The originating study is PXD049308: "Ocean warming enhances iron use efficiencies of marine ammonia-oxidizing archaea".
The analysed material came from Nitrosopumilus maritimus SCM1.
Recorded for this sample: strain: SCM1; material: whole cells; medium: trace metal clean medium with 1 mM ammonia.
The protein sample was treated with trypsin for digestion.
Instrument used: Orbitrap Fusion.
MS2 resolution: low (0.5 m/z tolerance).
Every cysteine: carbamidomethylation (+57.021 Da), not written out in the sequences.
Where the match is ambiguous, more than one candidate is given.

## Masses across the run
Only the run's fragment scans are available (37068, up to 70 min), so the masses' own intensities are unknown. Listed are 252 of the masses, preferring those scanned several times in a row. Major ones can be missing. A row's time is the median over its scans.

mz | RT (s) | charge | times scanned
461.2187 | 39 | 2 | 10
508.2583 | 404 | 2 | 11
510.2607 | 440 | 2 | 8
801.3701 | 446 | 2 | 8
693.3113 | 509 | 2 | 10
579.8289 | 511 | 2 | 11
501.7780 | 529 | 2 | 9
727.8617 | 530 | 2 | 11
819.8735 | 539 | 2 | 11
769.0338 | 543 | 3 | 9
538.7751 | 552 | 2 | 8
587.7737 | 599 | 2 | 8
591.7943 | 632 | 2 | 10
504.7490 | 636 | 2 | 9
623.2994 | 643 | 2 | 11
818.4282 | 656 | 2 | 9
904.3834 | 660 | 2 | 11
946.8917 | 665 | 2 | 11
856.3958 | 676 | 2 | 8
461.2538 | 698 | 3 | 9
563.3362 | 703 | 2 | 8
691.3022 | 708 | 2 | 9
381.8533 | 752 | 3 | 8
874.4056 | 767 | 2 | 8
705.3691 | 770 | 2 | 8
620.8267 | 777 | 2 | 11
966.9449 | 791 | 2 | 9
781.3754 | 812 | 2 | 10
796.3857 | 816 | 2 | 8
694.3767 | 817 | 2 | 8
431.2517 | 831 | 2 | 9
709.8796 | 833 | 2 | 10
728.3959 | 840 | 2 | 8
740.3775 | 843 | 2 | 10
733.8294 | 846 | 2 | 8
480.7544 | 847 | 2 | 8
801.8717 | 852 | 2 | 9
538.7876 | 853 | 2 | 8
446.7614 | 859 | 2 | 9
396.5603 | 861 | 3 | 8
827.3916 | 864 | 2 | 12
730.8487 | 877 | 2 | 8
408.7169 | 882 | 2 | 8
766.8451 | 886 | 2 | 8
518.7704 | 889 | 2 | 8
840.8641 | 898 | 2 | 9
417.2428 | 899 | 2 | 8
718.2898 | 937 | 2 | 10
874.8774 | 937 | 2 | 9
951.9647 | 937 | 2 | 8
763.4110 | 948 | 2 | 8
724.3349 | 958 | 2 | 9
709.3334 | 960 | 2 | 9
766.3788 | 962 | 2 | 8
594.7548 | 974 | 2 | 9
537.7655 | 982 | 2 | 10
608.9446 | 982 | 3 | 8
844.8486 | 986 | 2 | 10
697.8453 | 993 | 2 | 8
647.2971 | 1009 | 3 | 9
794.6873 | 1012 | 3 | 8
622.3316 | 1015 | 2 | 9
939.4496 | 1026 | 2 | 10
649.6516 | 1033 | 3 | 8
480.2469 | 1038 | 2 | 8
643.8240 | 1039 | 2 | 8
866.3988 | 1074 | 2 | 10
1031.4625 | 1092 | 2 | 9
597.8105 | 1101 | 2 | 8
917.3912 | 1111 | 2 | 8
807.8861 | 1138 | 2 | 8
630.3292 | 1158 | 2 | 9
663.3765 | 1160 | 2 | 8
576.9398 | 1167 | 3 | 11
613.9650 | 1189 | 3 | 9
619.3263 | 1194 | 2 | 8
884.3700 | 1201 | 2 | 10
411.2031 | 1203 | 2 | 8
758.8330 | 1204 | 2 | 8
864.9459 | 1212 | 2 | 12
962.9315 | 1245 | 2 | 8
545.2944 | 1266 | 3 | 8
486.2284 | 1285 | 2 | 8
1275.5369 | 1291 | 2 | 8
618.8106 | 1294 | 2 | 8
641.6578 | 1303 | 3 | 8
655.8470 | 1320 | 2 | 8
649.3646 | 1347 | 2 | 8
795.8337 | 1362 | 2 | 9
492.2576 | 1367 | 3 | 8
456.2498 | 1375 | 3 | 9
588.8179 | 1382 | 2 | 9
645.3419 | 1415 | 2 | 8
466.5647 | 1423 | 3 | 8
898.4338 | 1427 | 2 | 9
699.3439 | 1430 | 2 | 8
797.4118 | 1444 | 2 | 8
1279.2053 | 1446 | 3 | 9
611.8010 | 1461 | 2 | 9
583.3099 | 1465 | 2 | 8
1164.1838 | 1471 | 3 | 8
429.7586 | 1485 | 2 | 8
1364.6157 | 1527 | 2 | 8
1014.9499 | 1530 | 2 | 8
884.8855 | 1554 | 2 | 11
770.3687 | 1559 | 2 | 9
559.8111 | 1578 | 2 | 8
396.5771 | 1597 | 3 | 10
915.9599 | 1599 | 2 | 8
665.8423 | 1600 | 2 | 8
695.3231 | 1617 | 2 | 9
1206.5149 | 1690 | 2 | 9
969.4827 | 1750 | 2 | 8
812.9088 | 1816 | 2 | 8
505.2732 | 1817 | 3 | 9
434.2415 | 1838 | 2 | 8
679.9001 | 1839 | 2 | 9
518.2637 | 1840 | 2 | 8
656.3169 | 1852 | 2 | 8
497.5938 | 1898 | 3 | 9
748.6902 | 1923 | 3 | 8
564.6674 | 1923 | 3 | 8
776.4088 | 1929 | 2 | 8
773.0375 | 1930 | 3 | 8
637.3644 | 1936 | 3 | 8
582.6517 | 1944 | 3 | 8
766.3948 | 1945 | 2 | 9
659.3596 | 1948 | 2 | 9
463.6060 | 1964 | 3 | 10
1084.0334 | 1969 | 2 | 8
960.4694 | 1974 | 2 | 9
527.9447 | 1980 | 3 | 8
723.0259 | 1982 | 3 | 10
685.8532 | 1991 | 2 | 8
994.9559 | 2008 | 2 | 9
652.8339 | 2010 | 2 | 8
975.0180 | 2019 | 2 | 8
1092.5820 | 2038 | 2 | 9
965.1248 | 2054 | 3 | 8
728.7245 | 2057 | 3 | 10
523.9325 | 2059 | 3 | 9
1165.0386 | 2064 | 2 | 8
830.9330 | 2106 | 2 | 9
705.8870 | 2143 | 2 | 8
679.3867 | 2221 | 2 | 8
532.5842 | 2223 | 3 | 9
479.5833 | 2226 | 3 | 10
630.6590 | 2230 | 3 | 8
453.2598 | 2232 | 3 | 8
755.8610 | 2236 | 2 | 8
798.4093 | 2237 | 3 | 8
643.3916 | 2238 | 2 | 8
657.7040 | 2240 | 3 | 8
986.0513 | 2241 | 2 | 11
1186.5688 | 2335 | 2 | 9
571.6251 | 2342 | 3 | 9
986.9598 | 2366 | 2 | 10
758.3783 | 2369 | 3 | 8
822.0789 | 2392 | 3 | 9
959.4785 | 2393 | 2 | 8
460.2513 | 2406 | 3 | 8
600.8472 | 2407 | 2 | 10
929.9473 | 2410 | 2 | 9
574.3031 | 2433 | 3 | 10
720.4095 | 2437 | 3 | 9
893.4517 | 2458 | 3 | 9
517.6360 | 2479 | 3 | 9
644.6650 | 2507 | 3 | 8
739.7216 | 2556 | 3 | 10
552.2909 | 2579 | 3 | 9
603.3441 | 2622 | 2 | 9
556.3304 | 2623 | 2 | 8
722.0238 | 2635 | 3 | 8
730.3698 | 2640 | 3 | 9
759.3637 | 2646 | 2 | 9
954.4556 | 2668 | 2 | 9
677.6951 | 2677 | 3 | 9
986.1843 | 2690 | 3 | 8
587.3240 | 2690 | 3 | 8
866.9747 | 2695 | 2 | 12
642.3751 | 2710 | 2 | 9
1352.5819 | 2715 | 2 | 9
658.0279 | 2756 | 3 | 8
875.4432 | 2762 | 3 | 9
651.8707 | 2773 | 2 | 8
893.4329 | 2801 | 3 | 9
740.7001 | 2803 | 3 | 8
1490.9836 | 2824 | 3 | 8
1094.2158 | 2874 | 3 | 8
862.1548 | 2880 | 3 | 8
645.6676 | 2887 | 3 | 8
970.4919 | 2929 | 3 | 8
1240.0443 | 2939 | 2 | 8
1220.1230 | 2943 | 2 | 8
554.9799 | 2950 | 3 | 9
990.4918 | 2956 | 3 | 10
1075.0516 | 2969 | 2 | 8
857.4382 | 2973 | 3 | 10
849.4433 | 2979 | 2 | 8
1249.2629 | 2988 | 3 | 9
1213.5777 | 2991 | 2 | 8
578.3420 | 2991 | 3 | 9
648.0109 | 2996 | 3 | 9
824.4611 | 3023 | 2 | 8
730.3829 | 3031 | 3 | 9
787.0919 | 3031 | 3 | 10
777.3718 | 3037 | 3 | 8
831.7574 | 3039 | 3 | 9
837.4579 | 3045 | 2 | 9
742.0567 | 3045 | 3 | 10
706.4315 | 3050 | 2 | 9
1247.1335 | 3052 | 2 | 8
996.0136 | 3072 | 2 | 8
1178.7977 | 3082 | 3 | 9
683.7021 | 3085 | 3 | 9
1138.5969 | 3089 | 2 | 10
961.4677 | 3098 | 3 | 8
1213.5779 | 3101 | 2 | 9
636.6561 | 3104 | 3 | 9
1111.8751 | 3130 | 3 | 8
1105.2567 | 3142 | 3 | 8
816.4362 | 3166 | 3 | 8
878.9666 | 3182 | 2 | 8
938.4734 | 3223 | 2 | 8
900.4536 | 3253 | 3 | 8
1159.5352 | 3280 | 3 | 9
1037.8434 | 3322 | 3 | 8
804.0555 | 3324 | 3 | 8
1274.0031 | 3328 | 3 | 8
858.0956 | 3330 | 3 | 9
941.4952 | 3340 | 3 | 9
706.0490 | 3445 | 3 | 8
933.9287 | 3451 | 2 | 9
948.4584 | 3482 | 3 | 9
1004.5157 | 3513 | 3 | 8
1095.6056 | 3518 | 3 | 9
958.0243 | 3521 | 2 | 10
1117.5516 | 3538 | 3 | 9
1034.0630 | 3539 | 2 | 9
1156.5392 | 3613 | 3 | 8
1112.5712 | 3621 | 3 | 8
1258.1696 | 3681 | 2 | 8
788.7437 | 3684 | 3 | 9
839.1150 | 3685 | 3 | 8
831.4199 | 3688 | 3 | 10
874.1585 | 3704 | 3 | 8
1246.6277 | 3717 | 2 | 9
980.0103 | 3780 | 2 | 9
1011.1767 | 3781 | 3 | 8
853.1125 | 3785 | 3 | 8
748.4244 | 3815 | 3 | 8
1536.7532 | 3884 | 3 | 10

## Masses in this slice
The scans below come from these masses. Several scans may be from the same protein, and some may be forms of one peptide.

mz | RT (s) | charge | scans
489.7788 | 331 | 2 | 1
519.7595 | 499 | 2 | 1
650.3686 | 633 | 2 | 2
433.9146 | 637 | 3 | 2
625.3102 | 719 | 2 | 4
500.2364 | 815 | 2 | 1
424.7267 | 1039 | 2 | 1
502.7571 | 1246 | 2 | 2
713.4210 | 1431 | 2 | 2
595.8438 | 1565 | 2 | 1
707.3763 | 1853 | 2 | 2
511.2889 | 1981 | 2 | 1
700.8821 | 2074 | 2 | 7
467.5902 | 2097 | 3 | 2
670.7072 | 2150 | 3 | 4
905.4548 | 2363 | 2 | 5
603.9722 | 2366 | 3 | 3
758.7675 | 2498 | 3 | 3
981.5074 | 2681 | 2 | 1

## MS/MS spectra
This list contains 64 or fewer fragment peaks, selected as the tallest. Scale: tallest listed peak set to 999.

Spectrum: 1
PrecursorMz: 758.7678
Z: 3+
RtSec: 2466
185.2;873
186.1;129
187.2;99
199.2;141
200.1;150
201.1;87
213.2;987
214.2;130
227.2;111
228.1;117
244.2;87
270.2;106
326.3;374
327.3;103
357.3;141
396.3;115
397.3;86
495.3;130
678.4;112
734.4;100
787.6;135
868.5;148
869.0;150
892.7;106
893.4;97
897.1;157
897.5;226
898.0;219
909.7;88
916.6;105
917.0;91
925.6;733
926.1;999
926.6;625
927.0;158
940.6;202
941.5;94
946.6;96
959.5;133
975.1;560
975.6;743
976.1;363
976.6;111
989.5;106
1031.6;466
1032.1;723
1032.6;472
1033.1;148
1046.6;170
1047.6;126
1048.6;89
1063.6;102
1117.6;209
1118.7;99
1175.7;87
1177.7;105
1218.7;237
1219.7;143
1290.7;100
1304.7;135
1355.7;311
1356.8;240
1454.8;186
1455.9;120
Sequences that fit:
1. IVIVGGPAIVHTGASDAVSELIR (0.99)
Source protein: Ornithine cyclodeaminase (Nmar_0863, A9A1C4)
Ions assigned: 213.2 (b2) | 185.2 (a2) | 925.6 (y19++) | 975.1 (y20++) | 1031.6 (y21++) | 326.3 (b3) | 1355.7 (y13) | 1356.8 (y13 iso1) | 1218.7 (y12) | 1117.6 (y11) | 1454.8 (y14) | 897.1 (y18++) | 868.5 (y17++) | 1219.7 (y12 iso1) | 787.6 (y7) | 495.3 (y9++) | 1455.9 (y14 iso1) | 678.4 (y13++) | 270.2 (y2-H2O or b6++) | 989.5 (y9) | 916.6 (y19-H2O++) | 1118.7 (y11 iso1)

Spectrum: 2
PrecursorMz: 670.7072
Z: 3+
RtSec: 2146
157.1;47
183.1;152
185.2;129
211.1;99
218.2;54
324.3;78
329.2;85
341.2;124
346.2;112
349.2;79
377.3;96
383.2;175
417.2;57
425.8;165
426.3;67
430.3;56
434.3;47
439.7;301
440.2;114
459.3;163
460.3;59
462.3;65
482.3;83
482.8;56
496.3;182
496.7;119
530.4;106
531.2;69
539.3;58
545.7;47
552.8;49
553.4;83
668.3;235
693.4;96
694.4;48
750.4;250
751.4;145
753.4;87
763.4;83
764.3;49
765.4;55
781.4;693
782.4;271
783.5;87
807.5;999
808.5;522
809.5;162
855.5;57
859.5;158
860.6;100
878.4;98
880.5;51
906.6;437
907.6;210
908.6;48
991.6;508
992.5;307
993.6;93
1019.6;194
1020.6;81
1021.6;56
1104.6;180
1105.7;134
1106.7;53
Sequences that fit:
1. ISDHTNIPILVGGYALQAK (0.99)
Source protein: Response regulator receiver protein (Nmar_0978, A9A3E2)
Ions assigned: 807.5 (y8) | 781.4 (b7) | 808.5 (y8 iso1) | 991.6 (b9) | 906.6 (y9) | 992.5 (b9 iso1) | 439.7 (b8++) | 782.4 (b7 iso1) | 750.4 (y7) | 668.3 (b6) | 907.6 (y9 iso1) | 1019.6 (y10) | 496.3 (b9++) | 1104.6 (b10) | 459.3 (y4) | 183.1 (b2-H2O) | 751.4 (y7 iso1) | 1105.7 (b10 iso1) | 346.2 (y3) | 530.4 (y5) | 878.4 (b8) | 693.4 (y6) | 753.4 (a7) | 329.2 (y3-NH3) | 763.4 (b7-H2O) | 1020.6 (y10 iso1) | 460.3 (y4 iso1) | 218.2 (y2) | 552.8 (b10++) | 694.4 (y6 iso1)

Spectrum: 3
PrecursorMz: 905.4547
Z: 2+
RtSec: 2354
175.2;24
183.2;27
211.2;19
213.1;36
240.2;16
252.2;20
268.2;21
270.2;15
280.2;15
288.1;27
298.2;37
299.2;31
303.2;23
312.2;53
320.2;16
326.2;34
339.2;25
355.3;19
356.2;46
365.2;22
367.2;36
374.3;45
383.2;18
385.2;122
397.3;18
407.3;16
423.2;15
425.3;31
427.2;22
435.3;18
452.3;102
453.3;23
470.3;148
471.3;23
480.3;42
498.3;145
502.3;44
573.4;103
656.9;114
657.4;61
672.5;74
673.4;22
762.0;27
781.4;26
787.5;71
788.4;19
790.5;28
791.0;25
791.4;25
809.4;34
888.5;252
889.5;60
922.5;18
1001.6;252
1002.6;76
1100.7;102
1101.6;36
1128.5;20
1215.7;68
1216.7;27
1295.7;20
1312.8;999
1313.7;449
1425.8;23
Sequences that fit:
1. DDGPLPDVITDVAQAQR (0.99)
Source protein: Ornithine cyclodeaminase (Nmar_0863, A9A1C4)
Ions assigned: 1312.8 (y12) | 1313.7 (y12 iso1) | 888.5 (y8) | 1001.6 (y9) | 470.3 (a5) | 498.3 (b5) | 385.2 (b4) | 656.9 (y12++) | 573.4 (y5) | 1100.7 (y10) | 1002.6 (y9 iso1) | 672.5 (y6) | 787.5 (y7) | 1215.7 (y11) | 889.5 (y8 iso1) | 356.2 (y3-H2O) | 374.3 (y3) | 502.3 (y4) | 480.3 (b5-H2O) | 1101.6 (y10 iso1) | 367.2 (b4-H2O) | 213.1 (b2-H2O) | 809.4 (b8) | 790.5 (y15++) | 762.0 (y14++) | 1216.7 (y11 iso1) | 288.1 (b3) | 175.2 (y1) | 1425.8 (y13) | 303.2 (y2) | 673.4 (y6 iso1) | 1295.7 (y12-NH3) | 788.4 (y7 iso1) | 922.5 (b9) | 270.2 (b3-H2O)

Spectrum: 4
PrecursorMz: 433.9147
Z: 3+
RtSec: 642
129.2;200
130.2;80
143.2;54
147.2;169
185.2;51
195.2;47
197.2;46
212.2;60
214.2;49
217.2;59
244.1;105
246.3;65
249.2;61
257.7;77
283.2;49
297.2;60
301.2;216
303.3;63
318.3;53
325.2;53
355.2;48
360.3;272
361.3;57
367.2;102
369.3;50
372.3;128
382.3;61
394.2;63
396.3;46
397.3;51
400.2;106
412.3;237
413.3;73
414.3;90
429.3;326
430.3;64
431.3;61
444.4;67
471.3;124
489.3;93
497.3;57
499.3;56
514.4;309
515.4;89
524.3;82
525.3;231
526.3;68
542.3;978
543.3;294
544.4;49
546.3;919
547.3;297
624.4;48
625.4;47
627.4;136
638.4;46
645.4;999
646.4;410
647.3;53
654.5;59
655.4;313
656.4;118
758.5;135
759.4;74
Sequences that fit:
1. KGDQIIVGEGGVK (0.99)
Source protein: Ornithine cyclodeaminase (Nmar_0863, A9A1C4)
Ions assigned: 645.4 (y7) | 542.3 (b5) | 546.3 (y6) | 646.4 (y7 iso1) | 429.3 (b4) | 655.4 (b6) | 514.4 (a5) | 547.3 (y6 iso1) | 543.3 (b5 iso1) | 360.3 (y4) | 412.3 (b4-NH3) | 525.3 (b5-NH3) | 301.2 (b3) | 129.2 (y1-H2O) | 147.2 (y1) | 627.4 (y7-H2O or a6) | 758.5 (y8) | 656.4 (b6 iso1) | 489.3 (y5) | 524.3 (b5-H2O) | 759.4 (y8 iso1) | 413.3 (b4-NH3 iso1) | 526.3 (b5-NH3 iso1) | 246.3 (y2) | 430.3 (b4 iso1) | 303.3 (y3) | 361.3 (y4 iso1) | 499.3 (b10++) | 283.2 (b3-H2O)

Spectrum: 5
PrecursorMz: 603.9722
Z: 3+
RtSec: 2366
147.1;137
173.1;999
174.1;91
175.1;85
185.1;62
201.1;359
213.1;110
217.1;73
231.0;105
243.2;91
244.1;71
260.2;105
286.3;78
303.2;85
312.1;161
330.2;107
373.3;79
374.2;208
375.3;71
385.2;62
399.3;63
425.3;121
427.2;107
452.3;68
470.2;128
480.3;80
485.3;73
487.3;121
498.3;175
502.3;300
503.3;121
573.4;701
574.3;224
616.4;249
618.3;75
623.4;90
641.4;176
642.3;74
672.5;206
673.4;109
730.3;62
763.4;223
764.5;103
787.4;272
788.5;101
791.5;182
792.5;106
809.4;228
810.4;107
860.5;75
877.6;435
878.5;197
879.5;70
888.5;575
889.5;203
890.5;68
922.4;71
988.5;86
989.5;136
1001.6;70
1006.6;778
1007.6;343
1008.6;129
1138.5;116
Same neutral mass as scan 3, at another charge and at about the same time. The peaks in common include that scan's y2, y3, y4, y5, y6, y7, y8 and y9.
Sequences that fit:
1. DDGPLPDVITDVAQAQR (0.99)
Source protein: Ornithine cyclodeaminase (Nmar_0863, A9A1C4)
Ions assigned: 573.4 (y5) | 888.5 (y8) | 502.3 (y4) | 787.4 (y7) | 809.4 (b8) | 574.3 (y5 iso1) | 374.2 (y3) | 672.5 (y6) | 889.5 (y8 iso1) | 498.3 (b5) | 470.2 (a5) | 503.3 (y4 iso1) | 1138.5 (b11) | 213.1 (b2-H2O) | 673.4 (y6 iso1) | 810.4 (b8 iso1) | 231.0 (b2) | 788.5 (y7 iso1) | 303.2 (y2) | 480.3 (b5-H2O) | 485.3 (y4-NH3) | 922.4 (b9) | 375.3 (y3 iso1) | 1001.6 (y9) | 385.2 (b4)

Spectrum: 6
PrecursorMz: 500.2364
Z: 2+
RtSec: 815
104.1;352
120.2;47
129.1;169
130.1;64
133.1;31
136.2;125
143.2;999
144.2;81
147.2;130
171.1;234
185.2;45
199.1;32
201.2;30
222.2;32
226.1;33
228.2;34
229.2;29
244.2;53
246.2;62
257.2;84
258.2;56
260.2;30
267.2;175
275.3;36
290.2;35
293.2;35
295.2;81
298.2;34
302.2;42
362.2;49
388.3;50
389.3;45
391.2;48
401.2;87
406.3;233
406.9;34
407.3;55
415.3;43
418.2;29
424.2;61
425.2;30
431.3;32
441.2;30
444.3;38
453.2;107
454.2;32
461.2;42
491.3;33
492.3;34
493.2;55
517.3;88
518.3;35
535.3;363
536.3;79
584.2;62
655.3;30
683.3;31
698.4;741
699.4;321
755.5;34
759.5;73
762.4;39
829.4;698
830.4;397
Sequences that fit:
1. GIMYECVK (0.99)
Source protein: Ornithine cyclodeaminase (Nmar_0863, A9A1C4)
Ions assigned: 143.2 (a2) | 698.4 (y5) | 829.4 (y6) | 830.4 (y6 iso1) | 535.3 (y4) | 104.1 (immonium M) | 699.4 (y5 iso1) | 171.1 (b2) | 406.3 (y3) | 129.1 (y1-H2O) | 147.2 (y1) | 136.2 (immonium Y) | 517.3 (y4-H2O) | 536.3 (y4 iso1) | 246.2 (y2) | 388.3 (y3-H2O) | 415.3 (y6++) | 302.2 (b3) | 228.2 (y2-H2O)

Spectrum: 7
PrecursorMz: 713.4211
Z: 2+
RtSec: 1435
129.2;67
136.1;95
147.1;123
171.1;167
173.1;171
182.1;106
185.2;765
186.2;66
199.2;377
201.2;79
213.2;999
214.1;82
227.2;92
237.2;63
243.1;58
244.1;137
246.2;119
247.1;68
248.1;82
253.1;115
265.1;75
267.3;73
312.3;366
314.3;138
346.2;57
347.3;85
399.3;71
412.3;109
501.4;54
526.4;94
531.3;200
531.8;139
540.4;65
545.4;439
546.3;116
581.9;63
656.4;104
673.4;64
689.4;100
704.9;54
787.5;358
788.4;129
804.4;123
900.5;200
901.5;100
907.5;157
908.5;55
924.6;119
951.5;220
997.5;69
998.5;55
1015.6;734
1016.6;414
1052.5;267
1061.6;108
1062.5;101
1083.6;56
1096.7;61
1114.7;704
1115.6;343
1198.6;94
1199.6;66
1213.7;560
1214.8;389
Sequences that fit:
1. VIVVDINQPTVTK (0.99)
Source protein: Ornithine cyclodeaminase (Nmar_0863, A9A1C4)
Ions assigned: 213.2 (b2) | 185.2 (a2) | 1015.6 (y9) | 1114.7 (y10) | 1213.7 (y11) | 545.4 (y5) | 1016.6 (y9 iso1) | 1214.8 (y11 iso1) | 312.3 (b3) | 787.5 (y7) | 1115.6 (y10 iso1) | 900.5 (y8) | 788.4 (y7 iso1) | 147.1 (y1) | 546.3 (y5 iso1) | 1061.6 (b10-H2O) | 656.4 (y6-NH3) | 901.5 (y8 iso1) | 526.4 (b5) | 347.3 (y3) | 248.1 (y2) | 997.5 (y9-H2O) | 129.2 (y1-H2O) | 673.4 (y6) | 1096.7 (y10-H2O)

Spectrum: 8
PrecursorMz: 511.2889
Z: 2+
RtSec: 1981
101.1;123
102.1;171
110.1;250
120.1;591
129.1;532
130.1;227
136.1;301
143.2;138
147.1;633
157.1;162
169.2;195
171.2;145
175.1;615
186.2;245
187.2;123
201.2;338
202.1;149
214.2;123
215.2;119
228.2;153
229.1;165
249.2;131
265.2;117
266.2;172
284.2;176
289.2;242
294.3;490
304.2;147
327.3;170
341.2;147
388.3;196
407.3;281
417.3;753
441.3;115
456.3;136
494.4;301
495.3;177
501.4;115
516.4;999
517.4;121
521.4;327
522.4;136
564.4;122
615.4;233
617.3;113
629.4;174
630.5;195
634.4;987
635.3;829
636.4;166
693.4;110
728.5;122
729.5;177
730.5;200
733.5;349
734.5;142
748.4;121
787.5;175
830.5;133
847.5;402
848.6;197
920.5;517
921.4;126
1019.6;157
Sequences that fit:
1. SSNVLNIFK (0.99)
Source protein: Uncharacterized protein (Nmar_1476, A9A4R8)
Ions assigned: 634.4 (y5) | 147.1 (y1 or a2) | 175.1 (b2) | 120.1 (immonium F) | 129.1 (y1-H2O) | 294.3 (y2) | 847.5 (y7) | 733.5 (y6) | 521.4 (y4) | 407.3 (y3) | 289.2 (b3) | 615.4 (b6) | 848.6 (y7 iso1) | 388.3 (b4) | 157.1 (b2-H2O) | 734.5 (y6 iso1) | 522.4 (y4 iso1) | 830.5 (y7-NH3) | 728.5 (b7) | 501.4 (b5)

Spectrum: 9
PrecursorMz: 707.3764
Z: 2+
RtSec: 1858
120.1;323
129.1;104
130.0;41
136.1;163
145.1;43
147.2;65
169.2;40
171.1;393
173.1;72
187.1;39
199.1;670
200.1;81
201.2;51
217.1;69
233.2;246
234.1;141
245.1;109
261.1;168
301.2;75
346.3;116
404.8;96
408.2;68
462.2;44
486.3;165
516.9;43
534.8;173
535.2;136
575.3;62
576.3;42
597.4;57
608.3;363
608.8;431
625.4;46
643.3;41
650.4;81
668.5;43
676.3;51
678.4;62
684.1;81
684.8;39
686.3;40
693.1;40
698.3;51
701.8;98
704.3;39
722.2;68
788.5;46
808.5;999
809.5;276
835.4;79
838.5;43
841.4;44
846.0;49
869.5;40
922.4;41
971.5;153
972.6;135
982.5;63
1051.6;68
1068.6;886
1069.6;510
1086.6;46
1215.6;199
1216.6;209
Sequences that fit:
1. VVFPYPNSYISK (0.99)
Source protein: Uncharacterized protein (Nmar_1476, A9A4R8)
Ions assigned: 808.5 (y7) | 1068.6 (y9) | 199.1 (b2) | 1069.6 (y9 iso1) | 608.8 (y10++) | 171.1 (a2) | 120.1 (immonium F) | 809.5 (y7 iso1) | 1215.6 (y10) | 534.8 (y9++) | 486.3 (y8++) | 136.1 (immonium Y) | 971.5 (y8) | 234.1 (y2) | 346.3 (b3) | 129.1 (y1-H2O) | 404.8 (y7++) | 217.1 (y2-NH3) | 147.2 (y1) | 597.4 (y5)

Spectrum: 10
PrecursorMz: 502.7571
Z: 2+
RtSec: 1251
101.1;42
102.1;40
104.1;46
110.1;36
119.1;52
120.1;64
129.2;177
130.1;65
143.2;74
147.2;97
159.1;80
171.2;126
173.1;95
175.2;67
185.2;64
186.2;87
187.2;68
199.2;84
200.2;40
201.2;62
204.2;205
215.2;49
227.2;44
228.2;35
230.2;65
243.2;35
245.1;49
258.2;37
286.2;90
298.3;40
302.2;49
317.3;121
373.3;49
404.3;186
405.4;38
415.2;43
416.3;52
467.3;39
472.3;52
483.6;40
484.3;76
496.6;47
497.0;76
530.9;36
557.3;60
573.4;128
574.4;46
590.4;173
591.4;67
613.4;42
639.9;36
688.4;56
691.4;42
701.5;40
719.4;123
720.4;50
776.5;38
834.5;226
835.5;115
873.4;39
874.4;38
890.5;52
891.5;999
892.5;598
Sequences that fit:
1. IGDEWSIGK (0.99)
Source protein: Response regulator receiver protein (Nmar_0978, A9A3E2)
Ions assigned: 891.5 (y8) | 892.5 (y8 iso1) | 834.5 (y7) | 204.2 (y2) | 404.3 (y4) | 129.2 (y1-H2O) | 590.4 (y5) | 573.4 (y5-NH3) | 171.2 (b2) | 719.4 (y6) | 317.3 (y3) | 835.5 (y7 iso1) | 147.2 (y1) | 286.2 (b3) | 186.2 (y2-H2O) | 159.1 (immonium W) | 143.2 (a2) | 591.4 (y5 iso1) | 688.4 (b6) | 720.4 (y6 iso1) | 574.4 (y5-NH3 iso1) | 415.2 (b4) | 701.5 (y6-H2O) | 873.4 (y8-H2O) | 405.4 (y4 iso1) | 258.2 (a3)

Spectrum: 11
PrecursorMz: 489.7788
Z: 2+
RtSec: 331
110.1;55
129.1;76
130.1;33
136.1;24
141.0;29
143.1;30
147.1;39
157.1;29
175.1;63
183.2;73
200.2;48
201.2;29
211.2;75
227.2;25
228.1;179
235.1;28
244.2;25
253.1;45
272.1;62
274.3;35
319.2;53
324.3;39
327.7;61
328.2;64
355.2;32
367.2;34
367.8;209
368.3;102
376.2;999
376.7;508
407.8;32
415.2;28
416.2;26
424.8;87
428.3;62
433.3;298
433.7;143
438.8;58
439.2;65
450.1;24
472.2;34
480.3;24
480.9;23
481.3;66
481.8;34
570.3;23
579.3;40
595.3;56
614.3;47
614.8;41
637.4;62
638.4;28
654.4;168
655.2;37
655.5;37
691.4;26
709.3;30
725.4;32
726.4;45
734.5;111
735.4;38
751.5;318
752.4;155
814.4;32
Sequences that fit:
1. INPPERPR (0.99)
Source protein: Ornithine cyclodeaminase (Nmar_0863, A9A1C4)
Ions assigned: 376.2 (y6++) | 751.5 (y6) | 433.3 (y7++) | 228.1 (b2) | 654.4 (y5) | 752.4 (y6 iso1) | 734.5 (y6-NH3) | 211.2 (b2-NH3) | 175.1 (y1) | 428.3 (y3) | 272.1 (y2) | 637.4 (y5-NH3) | 200.2 (a2) | 735.4 (y6-NH3 iso1) | 157.1 (y1-H2O) | 638.4 (y5-NH3 iso1)

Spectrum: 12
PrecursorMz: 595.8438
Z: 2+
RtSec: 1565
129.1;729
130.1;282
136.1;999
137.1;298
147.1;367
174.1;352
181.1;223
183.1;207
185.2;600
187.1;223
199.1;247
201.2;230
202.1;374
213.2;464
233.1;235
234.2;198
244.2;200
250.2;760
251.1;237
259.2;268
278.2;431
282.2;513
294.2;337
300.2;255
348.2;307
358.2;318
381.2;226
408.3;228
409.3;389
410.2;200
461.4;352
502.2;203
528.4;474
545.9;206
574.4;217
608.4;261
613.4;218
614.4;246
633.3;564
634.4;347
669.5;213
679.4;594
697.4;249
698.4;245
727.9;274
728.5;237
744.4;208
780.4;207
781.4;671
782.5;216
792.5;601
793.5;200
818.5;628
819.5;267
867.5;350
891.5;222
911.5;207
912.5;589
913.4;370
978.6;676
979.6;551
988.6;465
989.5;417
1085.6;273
Sequences that fit:
1. VLSVLASYNPK (0.99)
Source protein: Response regulator receiver protein (Nmar_0978, A9A3E2)
Ions assigned: 136.1 (immonium Y) | 129.1 (y1-H2O) | 978.6 (y9) | 792.5 (y7) | 185.2 (a2) | 679.4 (y6) | 282.2 (b3-H2O) | 213.2 (b2) | 147.1 (y1) | 358.2 (y3) | 608.4 (y5) | 300.2 (b3) | 381.2 (b4-H2O) | 891.5 (y8) | 244.2 (y2) | 793.5 (y7 iso1)

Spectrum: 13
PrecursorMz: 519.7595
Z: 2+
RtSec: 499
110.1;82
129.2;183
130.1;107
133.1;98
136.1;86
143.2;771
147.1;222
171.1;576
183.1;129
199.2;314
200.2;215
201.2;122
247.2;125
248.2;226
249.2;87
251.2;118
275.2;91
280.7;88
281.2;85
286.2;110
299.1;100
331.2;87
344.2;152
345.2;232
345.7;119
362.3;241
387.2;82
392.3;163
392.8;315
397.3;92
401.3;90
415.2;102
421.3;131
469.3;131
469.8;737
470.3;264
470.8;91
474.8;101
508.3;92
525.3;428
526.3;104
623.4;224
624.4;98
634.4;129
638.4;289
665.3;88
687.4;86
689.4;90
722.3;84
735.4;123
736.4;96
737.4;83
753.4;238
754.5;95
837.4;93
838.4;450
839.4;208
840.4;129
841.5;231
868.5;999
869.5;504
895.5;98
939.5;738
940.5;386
Sequences that fit:
1. VADDIYNTK (0.99)
Source protein: Ornithine cyclodeaminase (Nmar_0863, A9A1C4)
Ions assigned: 868.5 (y7) | 143.2 (a2) | 939.5 (y8) | 171.1 (b2) | 869.5 (y7 iso1) | 525.3 (y4) | 940.5 (y8 iso1) | 638.4 (y5) | 470.3 (y8++) | 362.3 (y3) | 753.4 (y6) | 345.2 (y3-NH3) | 248.2 (y2) | 147.1 (y1) | 129.2 (y1-H2O) | 735.4 (y6-H2O) | 286.2 (b3) | 526.3 (y4 iso1) | 754.5 (y6 iso1) | 401.3 (b4) | 136.1 (immonium Y)

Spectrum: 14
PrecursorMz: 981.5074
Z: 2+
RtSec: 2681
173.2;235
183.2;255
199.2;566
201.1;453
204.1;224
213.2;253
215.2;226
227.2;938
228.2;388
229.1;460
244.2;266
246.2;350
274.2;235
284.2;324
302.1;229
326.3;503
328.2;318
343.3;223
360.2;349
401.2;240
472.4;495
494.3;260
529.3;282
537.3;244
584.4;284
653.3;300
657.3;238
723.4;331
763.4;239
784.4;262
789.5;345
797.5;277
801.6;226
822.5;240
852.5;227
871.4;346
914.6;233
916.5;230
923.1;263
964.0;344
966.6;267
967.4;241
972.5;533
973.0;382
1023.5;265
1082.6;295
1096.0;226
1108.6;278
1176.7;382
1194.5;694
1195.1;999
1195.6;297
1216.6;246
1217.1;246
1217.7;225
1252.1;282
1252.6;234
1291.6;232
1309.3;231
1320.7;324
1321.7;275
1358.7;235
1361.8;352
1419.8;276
Sequences that fit:
1. IMDLQGEFQVQEINIGK (0.45)
2. other (0.55)
Source protein: Ornithine cyclodeaminase (Nmar_0863, A9A1C4), if the peptide is right
Ions assigned: 227.2 (b2-H2O) | 972.5 (p-H2O++) | 1361.8 (y12) | 360.2 (b3) | 653.3 (y11++) | 584.4 (b5-NH3) | 784.4 (y7-NH3) | 801.6 (y7) | 204.1 (y2)

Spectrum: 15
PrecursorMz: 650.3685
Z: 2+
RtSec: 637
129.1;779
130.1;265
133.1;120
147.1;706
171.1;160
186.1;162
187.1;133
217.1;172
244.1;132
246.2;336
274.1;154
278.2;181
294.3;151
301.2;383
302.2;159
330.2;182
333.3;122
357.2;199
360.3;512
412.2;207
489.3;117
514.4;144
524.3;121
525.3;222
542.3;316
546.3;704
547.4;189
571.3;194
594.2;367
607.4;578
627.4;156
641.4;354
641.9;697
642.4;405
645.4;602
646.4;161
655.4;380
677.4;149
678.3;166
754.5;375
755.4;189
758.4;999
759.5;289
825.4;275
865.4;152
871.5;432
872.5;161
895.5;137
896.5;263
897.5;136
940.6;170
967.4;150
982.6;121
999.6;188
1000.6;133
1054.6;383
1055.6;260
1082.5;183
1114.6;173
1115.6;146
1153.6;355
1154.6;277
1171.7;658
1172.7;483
The same neutral mass as scan 4, at another charge and at about the same time. The peaks in common include scan 4's b6, y1, y2, y4, y5, y6, y7 and y8.
Sequences that fit:
1. KGDQIIVGEGGVK (0.99)
Source protein: Ornithine cyclodeaminase (Nmar_0863, A9A1C4)
Ions assigned: 758.4 (y8) | 129.1 (y1-H2O) | 147.1 (y1) | 546.3 (y6) | 1171.7 (y12) | 645.4 (y7) | 360.3 (y4) | 1172.7 (y12 iso1) | 871.5 (y9) | 301.2 (b3) | 1054.6 (b11) | 655.4 (b6) | 754.5 (b7) | 1153.6 (b12) | 641.4 (p-H2O++) | 246.2 (y2) | 542.3 (b5) | 759.5 (y8 iso1) | 1055.6 (b11 iso1) | 525.3 (b5-NH3) | 412.2 (b4-NH3) | 755.4 (b7 iso1) | 547.4 (y6 iso1) | 999.6 (y10) | 1114.6 (y11) | 940.6 (b9) | 186.1 (b2) | 646.4 (y7 iso1) | 872.5 (y9 iso1) | 627.4 (a6 or y7-H2O) | 1115.6 (y11 iso1) | 1000.6 (y10 iso1) | 524.3 (b5-H2O) | 982.6 (y10-NH3) | 489.3 (y5)

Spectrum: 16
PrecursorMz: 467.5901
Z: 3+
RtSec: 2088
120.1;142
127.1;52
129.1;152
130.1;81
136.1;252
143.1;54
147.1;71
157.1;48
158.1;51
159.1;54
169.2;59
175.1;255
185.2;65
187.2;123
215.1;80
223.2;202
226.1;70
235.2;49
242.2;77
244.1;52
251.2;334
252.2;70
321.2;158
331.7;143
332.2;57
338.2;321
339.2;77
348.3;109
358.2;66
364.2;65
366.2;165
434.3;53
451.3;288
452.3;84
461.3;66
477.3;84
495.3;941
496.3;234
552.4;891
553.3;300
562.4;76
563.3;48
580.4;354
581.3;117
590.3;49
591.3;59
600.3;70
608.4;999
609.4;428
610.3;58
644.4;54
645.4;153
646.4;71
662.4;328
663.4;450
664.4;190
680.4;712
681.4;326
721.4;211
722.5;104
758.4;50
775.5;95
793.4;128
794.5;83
Sequences that fit:
1. HLDEILQTIYR (0.99)
Source protein: Ornithine cyclodeaminase (Nmar_0863, A9A1C4)
Ions assigned: 608.4 (b5) | 495.3 (b4) | 552.4 (y4) | 680.4 (y5) | 609.4 (b5 iso1) | 251.2 (b2) | 681.4 (y5 iso1) | 338.2 (y2) | 553.3 (y4 iso1) | 451.3 (y3) | 175.1 (y1) | 136.1 (immonium Y) | 496.3 (b4 iso1) | 721.4 (b6) | 223.2 (a2) | 366.2 (b3) | 321.2 (y2-NH3) | 331.7 (y5-H2O++) | 793.4 (y6) | 348.3 (b3-H2O) | 722.5 (b6 iso1) | 775.5 (y6-H2O) | 452.3 (y3 iso1) | 477.3 (b4-H2O) | 794.5 (y6 iso1) | 434.3 (y3-NH3) | 158.1 (y1-NH3) | 590.3 (b5-H2O) | 157.1 (y1-H2O)

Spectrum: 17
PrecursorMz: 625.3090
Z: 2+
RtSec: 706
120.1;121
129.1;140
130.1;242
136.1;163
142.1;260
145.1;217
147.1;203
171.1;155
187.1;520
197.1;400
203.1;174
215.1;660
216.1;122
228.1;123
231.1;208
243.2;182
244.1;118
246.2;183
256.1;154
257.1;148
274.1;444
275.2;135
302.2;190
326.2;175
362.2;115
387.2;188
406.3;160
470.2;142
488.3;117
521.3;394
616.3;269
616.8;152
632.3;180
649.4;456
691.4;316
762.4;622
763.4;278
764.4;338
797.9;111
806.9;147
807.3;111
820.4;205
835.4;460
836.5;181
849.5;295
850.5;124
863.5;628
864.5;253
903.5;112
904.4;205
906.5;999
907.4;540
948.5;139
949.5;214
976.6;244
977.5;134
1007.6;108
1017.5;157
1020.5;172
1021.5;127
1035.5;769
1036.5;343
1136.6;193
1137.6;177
Sequences that fit:
1. LTEGSIQDCVK (0.99)
Source protein: Response regulator receiver protein (Nmar_0978, A9A3E2)
Ions assigned: 906.5 (y8) | 1035.5 (y9) | 215.1 (b2) | 762.4 (y6) | 907.4 (y8 iso1) | 187.1 (a2) | 649.4 (y5) | 197.1 (b2-H2O) | 521.3 (y4) | 1036.5 (y9 iso1) | 849.5 (y7) | 763.4 (y6 iso1) | 616.3 (p-H2O++) | 130.1 (y1-NH3) | 147.1 (y1) | 1136.6 (y10) | 246.2 (y2) | 632.3 (y5-NH3) | 326.2 (b3-H2O) | 406.3 (y3) | 1017.5 (y9-H2O) | 470.2 (b5-H2O) | 129.1 (y1-H2O) | 850.5 (y7 iso1) | 488.3 (b5)

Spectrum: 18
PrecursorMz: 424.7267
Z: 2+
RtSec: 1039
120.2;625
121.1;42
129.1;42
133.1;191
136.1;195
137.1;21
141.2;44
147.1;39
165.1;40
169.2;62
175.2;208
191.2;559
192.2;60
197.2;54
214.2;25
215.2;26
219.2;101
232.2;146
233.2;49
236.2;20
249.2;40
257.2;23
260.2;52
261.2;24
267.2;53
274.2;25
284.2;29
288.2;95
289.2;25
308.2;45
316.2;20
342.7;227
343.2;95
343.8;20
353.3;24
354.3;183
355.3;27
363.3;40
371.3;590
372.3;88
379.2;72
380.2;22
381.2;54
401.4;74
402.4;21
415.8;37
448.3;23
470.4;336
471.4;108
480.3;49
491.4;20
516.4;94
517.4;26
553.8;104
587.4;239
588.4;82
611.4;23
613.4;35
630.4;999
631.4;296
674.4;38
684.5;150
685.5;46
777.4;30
Sequences that fit:
1. AFCVPVR (0.99)
Source protein: Ornithine cyclodeaminase (Nmar_0863, A9A1C4)
Ions assigned: 630.4 (y5) | 120.2 (immonium F) | 371.3 (y3) | 191.2 (a2) | 470.4 (y4) | 631.4 (y5 iso1) | 175.2 (y1) | 354.3 (y3-NH3) | 471.4 (y4 iso1) | 219.2 (b2) | 372.3 (y3 iso1) | 379.2 (b3) | 674.4 (b6) | 613.4 (y5-NH3) | 777.4 (y6) | 355.3 (y3-NH3 iso1) | 274.2 (y2) | 353.3 (y3-H2O) | 257.2 (y2-NH3) | 380.2 (b3 iso1)

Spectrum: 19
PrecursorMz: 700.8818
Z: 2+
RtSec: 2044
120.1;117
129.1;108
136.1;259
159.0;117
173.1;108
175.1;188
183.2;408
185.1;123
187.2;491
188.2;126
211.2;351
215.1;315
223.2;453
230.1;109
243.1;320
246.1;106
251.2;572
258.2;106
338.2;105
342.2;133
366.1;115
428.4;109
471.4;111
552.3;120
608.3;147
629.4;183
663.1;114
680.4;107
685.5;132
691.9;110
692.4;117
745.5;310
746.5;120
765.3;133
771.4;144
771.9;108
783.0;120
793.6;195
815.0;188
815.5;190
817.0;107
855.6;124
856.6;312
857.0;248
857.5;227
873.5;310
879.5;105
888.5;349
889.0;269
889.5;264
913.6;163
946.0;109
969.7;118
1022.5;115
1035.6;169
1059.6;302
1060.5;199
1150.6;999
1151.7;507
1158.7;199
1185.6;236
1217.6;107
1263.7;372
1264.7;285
The same neutral mass as scan 16, at another charge. Recurring here: that scan's b2, b3, b5, y1, y4, y5 and y6.
Sequences that fit:
1. HLDEILQTIYR (0.99)
Source protein: Ornithine cyclodeaminase (Nmar_0863, A9A1C4)
Ions assigned: 1150.6 (y9) | 251.2 (b2) | 1151.7 (y9 iso1) | 223.2 (a2) | 1263.7 (y10) | 1264.7 (y10 iso1) | 136.1 (immonium Y) | 793.6 (y6) | 175.1 (y1) | 1035.6 (y8) | 608.3 (b5) | 552.3 (y4) | 366.1 (b3) | 691.9 (p-H2O++) | 680.4 (y5) | 338.2 (y2 or a3)

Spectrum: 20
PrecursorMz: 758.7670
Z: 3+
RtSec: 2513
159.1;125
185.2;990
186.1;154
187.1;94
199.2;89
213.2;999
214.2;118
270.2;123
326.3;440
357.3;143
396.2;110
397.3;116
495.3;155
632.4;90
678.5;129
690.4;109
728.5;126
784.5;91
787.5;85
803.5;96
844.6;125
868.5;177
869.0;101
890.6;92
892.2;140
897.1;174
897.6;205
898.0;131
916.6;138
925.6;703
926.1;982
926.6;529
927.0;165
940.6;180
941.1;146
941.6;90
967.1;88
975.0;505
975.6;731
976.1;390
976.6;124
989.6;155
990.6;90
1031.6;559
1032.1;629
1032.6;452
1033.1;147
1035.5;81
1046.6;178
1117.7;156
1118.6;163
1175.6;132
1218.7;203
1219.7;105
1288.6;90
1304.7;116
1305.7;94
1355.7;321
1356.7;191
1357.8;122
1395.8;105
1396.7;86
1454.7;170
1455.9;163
Same precursor as scan 1. Shared peaks include scan 1's y13, y13++, y14, y17++, y18++, y19++, y20++ and y21++.
Sequences that fit:
1. IVIVGGPAIVHTGASDAVSELIR (0.99)
Source protein: Ornithine cyclodeaminase (Nmar_0863, A9A1C4)
Ions assigned: 213.2 (b2) | 185.2 (a2) | 925.6 (y19++) | 1031.6 (y21++) | 975.0 (y20++) | 326.3 (b3) | 1355.7 (y13) | 1218.7 (y12) | 1356.7 (y13 iso1) | 868.5 (y17++) | 897.1 (y18++) | 1454.7 (y14) | 1455.9 (y14 iso1) | 1117.7 (y11) | 495.3 (y9++) | 989.6 (y9) | 916.6 (y19-H2O++) | 678.5 (y13++) | 270.2 (y2-H2O or b6++) | 1219.7 (y12 iso1) | 784.5 (y15++) | 990.6 (y9 iso1) | 787.5 (y7)

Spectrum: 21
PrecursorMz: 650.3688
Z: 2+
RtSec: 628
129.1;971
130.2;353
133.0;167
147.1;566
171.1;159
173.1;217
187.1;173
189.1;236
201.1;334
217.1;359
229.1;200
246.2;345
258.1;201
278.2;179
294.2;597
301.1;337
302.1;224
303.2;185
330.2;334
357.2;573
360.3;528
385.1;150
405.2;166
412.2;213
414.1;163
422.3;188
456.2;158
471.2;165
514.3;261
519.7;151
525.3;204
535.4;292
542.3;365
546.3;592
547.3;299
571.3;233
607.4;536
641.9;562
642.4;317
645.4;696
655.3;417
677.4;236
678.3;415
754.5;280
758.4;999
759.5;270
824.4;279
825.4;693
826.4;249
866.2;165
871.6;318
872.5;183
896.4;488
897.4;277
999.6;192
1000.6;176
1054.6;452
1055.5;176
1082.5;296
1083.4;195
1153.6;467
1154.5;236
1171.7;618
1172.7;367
Same precursor as scan 15 and at about the same time. The peaks in common include that scan's y2, y4, y6, y7, y8, y9, y10 and y12.
Sequences that fit:
1. KGDQIIVGEGGVK (0.99)
Source protein: Ornithine cyclodeaminase (Nmar_0863, A9A1C4)
Ions assigned: 758.4 (y8) | 129.1 (y1-H2O) | 645.4 (y7) | 1171.7 (y12) | 546.3 (y6) | 147.1 (y1) | 360.3 (y4) | 1153.6 (b12) | 1054.6 (b11) | 655.3 (b6) | 1172.7 (y12 iso1) | 542.3 (b5) | 246.2 (y2) | 301.1 (b3) | 871.6 (y9) | 754.5 (b7) | 759.5 (y8 iso1) | 514.3 (a5) | 1154.5 (b12 iso1) | 412.2 (b4-NH3) | 525.3 (b5-NH3) | 229.1 (y2-NH3) | 999.6 (y10) | 303.2 (y3) | 872.5 (y9 iso1) | 1055.5 (b11 iso1)

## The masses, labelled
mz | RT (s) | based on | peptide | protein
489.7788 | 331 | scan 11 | INPPERPR | Ornithine cyclodeaminase (A9A1C4)
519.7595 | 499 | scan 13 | VADDIYNTK | Ornithine cyclodeaminase (A9A1C4)
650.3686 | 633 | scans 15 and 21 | KGDQIIVGEGGVK | Ornithine cyclodeaminase (A9A1C4)
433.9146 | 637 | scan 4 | KGDQIIVGEGGVK | Ornithine cyclodeaminase (A9A1C4)
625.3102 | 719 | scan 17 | LTEGSIQDCVK | Response regulator receiver protein (A9A3E2)
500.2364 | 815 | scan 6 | GIMYECVK | Ornithine cyclodeaminase (A9A1C4)
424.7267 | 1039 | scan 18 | AFCVPVR | Ornithine cyclodeaminase (A9A1C4)
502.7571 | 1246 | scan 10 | IGDEWSIGK | Response regulator receiver protein (A9A3E2)
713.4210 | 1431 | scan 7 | VIVVDINQPTVTK | Ornithine cyclodeaminase (A9A1C4)
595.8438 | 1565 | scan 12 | VLSVLASYNPK | Response regulator receiver protein (A9A3E2)
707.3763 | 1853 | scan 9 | VVFPYPNSYISK | Uncharacterized protein (A9A4R8)
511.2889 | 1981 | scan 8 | SSNVLNIFK | Uncharacterized protein (A9A4R8)
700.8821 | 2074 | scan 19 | HLDEILQTIYR | Ornithine cyclodeaminase (A9A1C4)
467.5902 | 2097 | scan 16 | HLDEILQTIYR | Ornithine cyclodeaminase (A9A1C4)
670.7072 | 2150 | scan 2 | ISDHTNIPILVGGYALQAK | Response regulator receiver protein (A9A3E2)
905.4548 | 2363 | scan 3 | DDGPLPDVITDVAQAQR | Ornithine cyclodeaminase (A9A1C4)
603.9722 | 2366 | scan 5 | DDGPLPDVITDVAQAQR | Ornithine cyclodeaminase (A9A1C4)
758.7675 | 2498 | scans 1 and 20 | IVIVGGPAIVHTGASDAVSELIR | Ornithine cyclodeaminase (A9A1C4)
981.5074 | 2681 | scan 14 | IMDLQGEFQVQEINIGK (only a guess) | Ornithine cyclodeaminase (A9A1C4), if the peptide is right

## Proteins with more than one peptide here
- Scans 1, 3, 4, 5, 6, 7, 11, 13, 15, 16, 18, 19, 20 and 21: 9 peptides of Ornithine cyclodeaminase (Nmar_0863, A9A1C4). These scans cover residues 62-72, 133-139, 143-163, 189-197, 203-225, 294-301, 314-330 and 364-376 of its 407 residues. Scan 14 may belong here too.
- Scans 2, 10, 12 and 17: 4 peptides of Response regulator receiver protein (Nmar_0978, A9A3E2). These scans cover residues 58-68, 88-98, 124-132 and 237-255 of its 280 residues.
- Scans 8 and 9: 2 peptides of Uncharacterized protein (Nmar_1476, A9A4R8). These scans cover residues 31-39 and 281-292 of its 309 residues.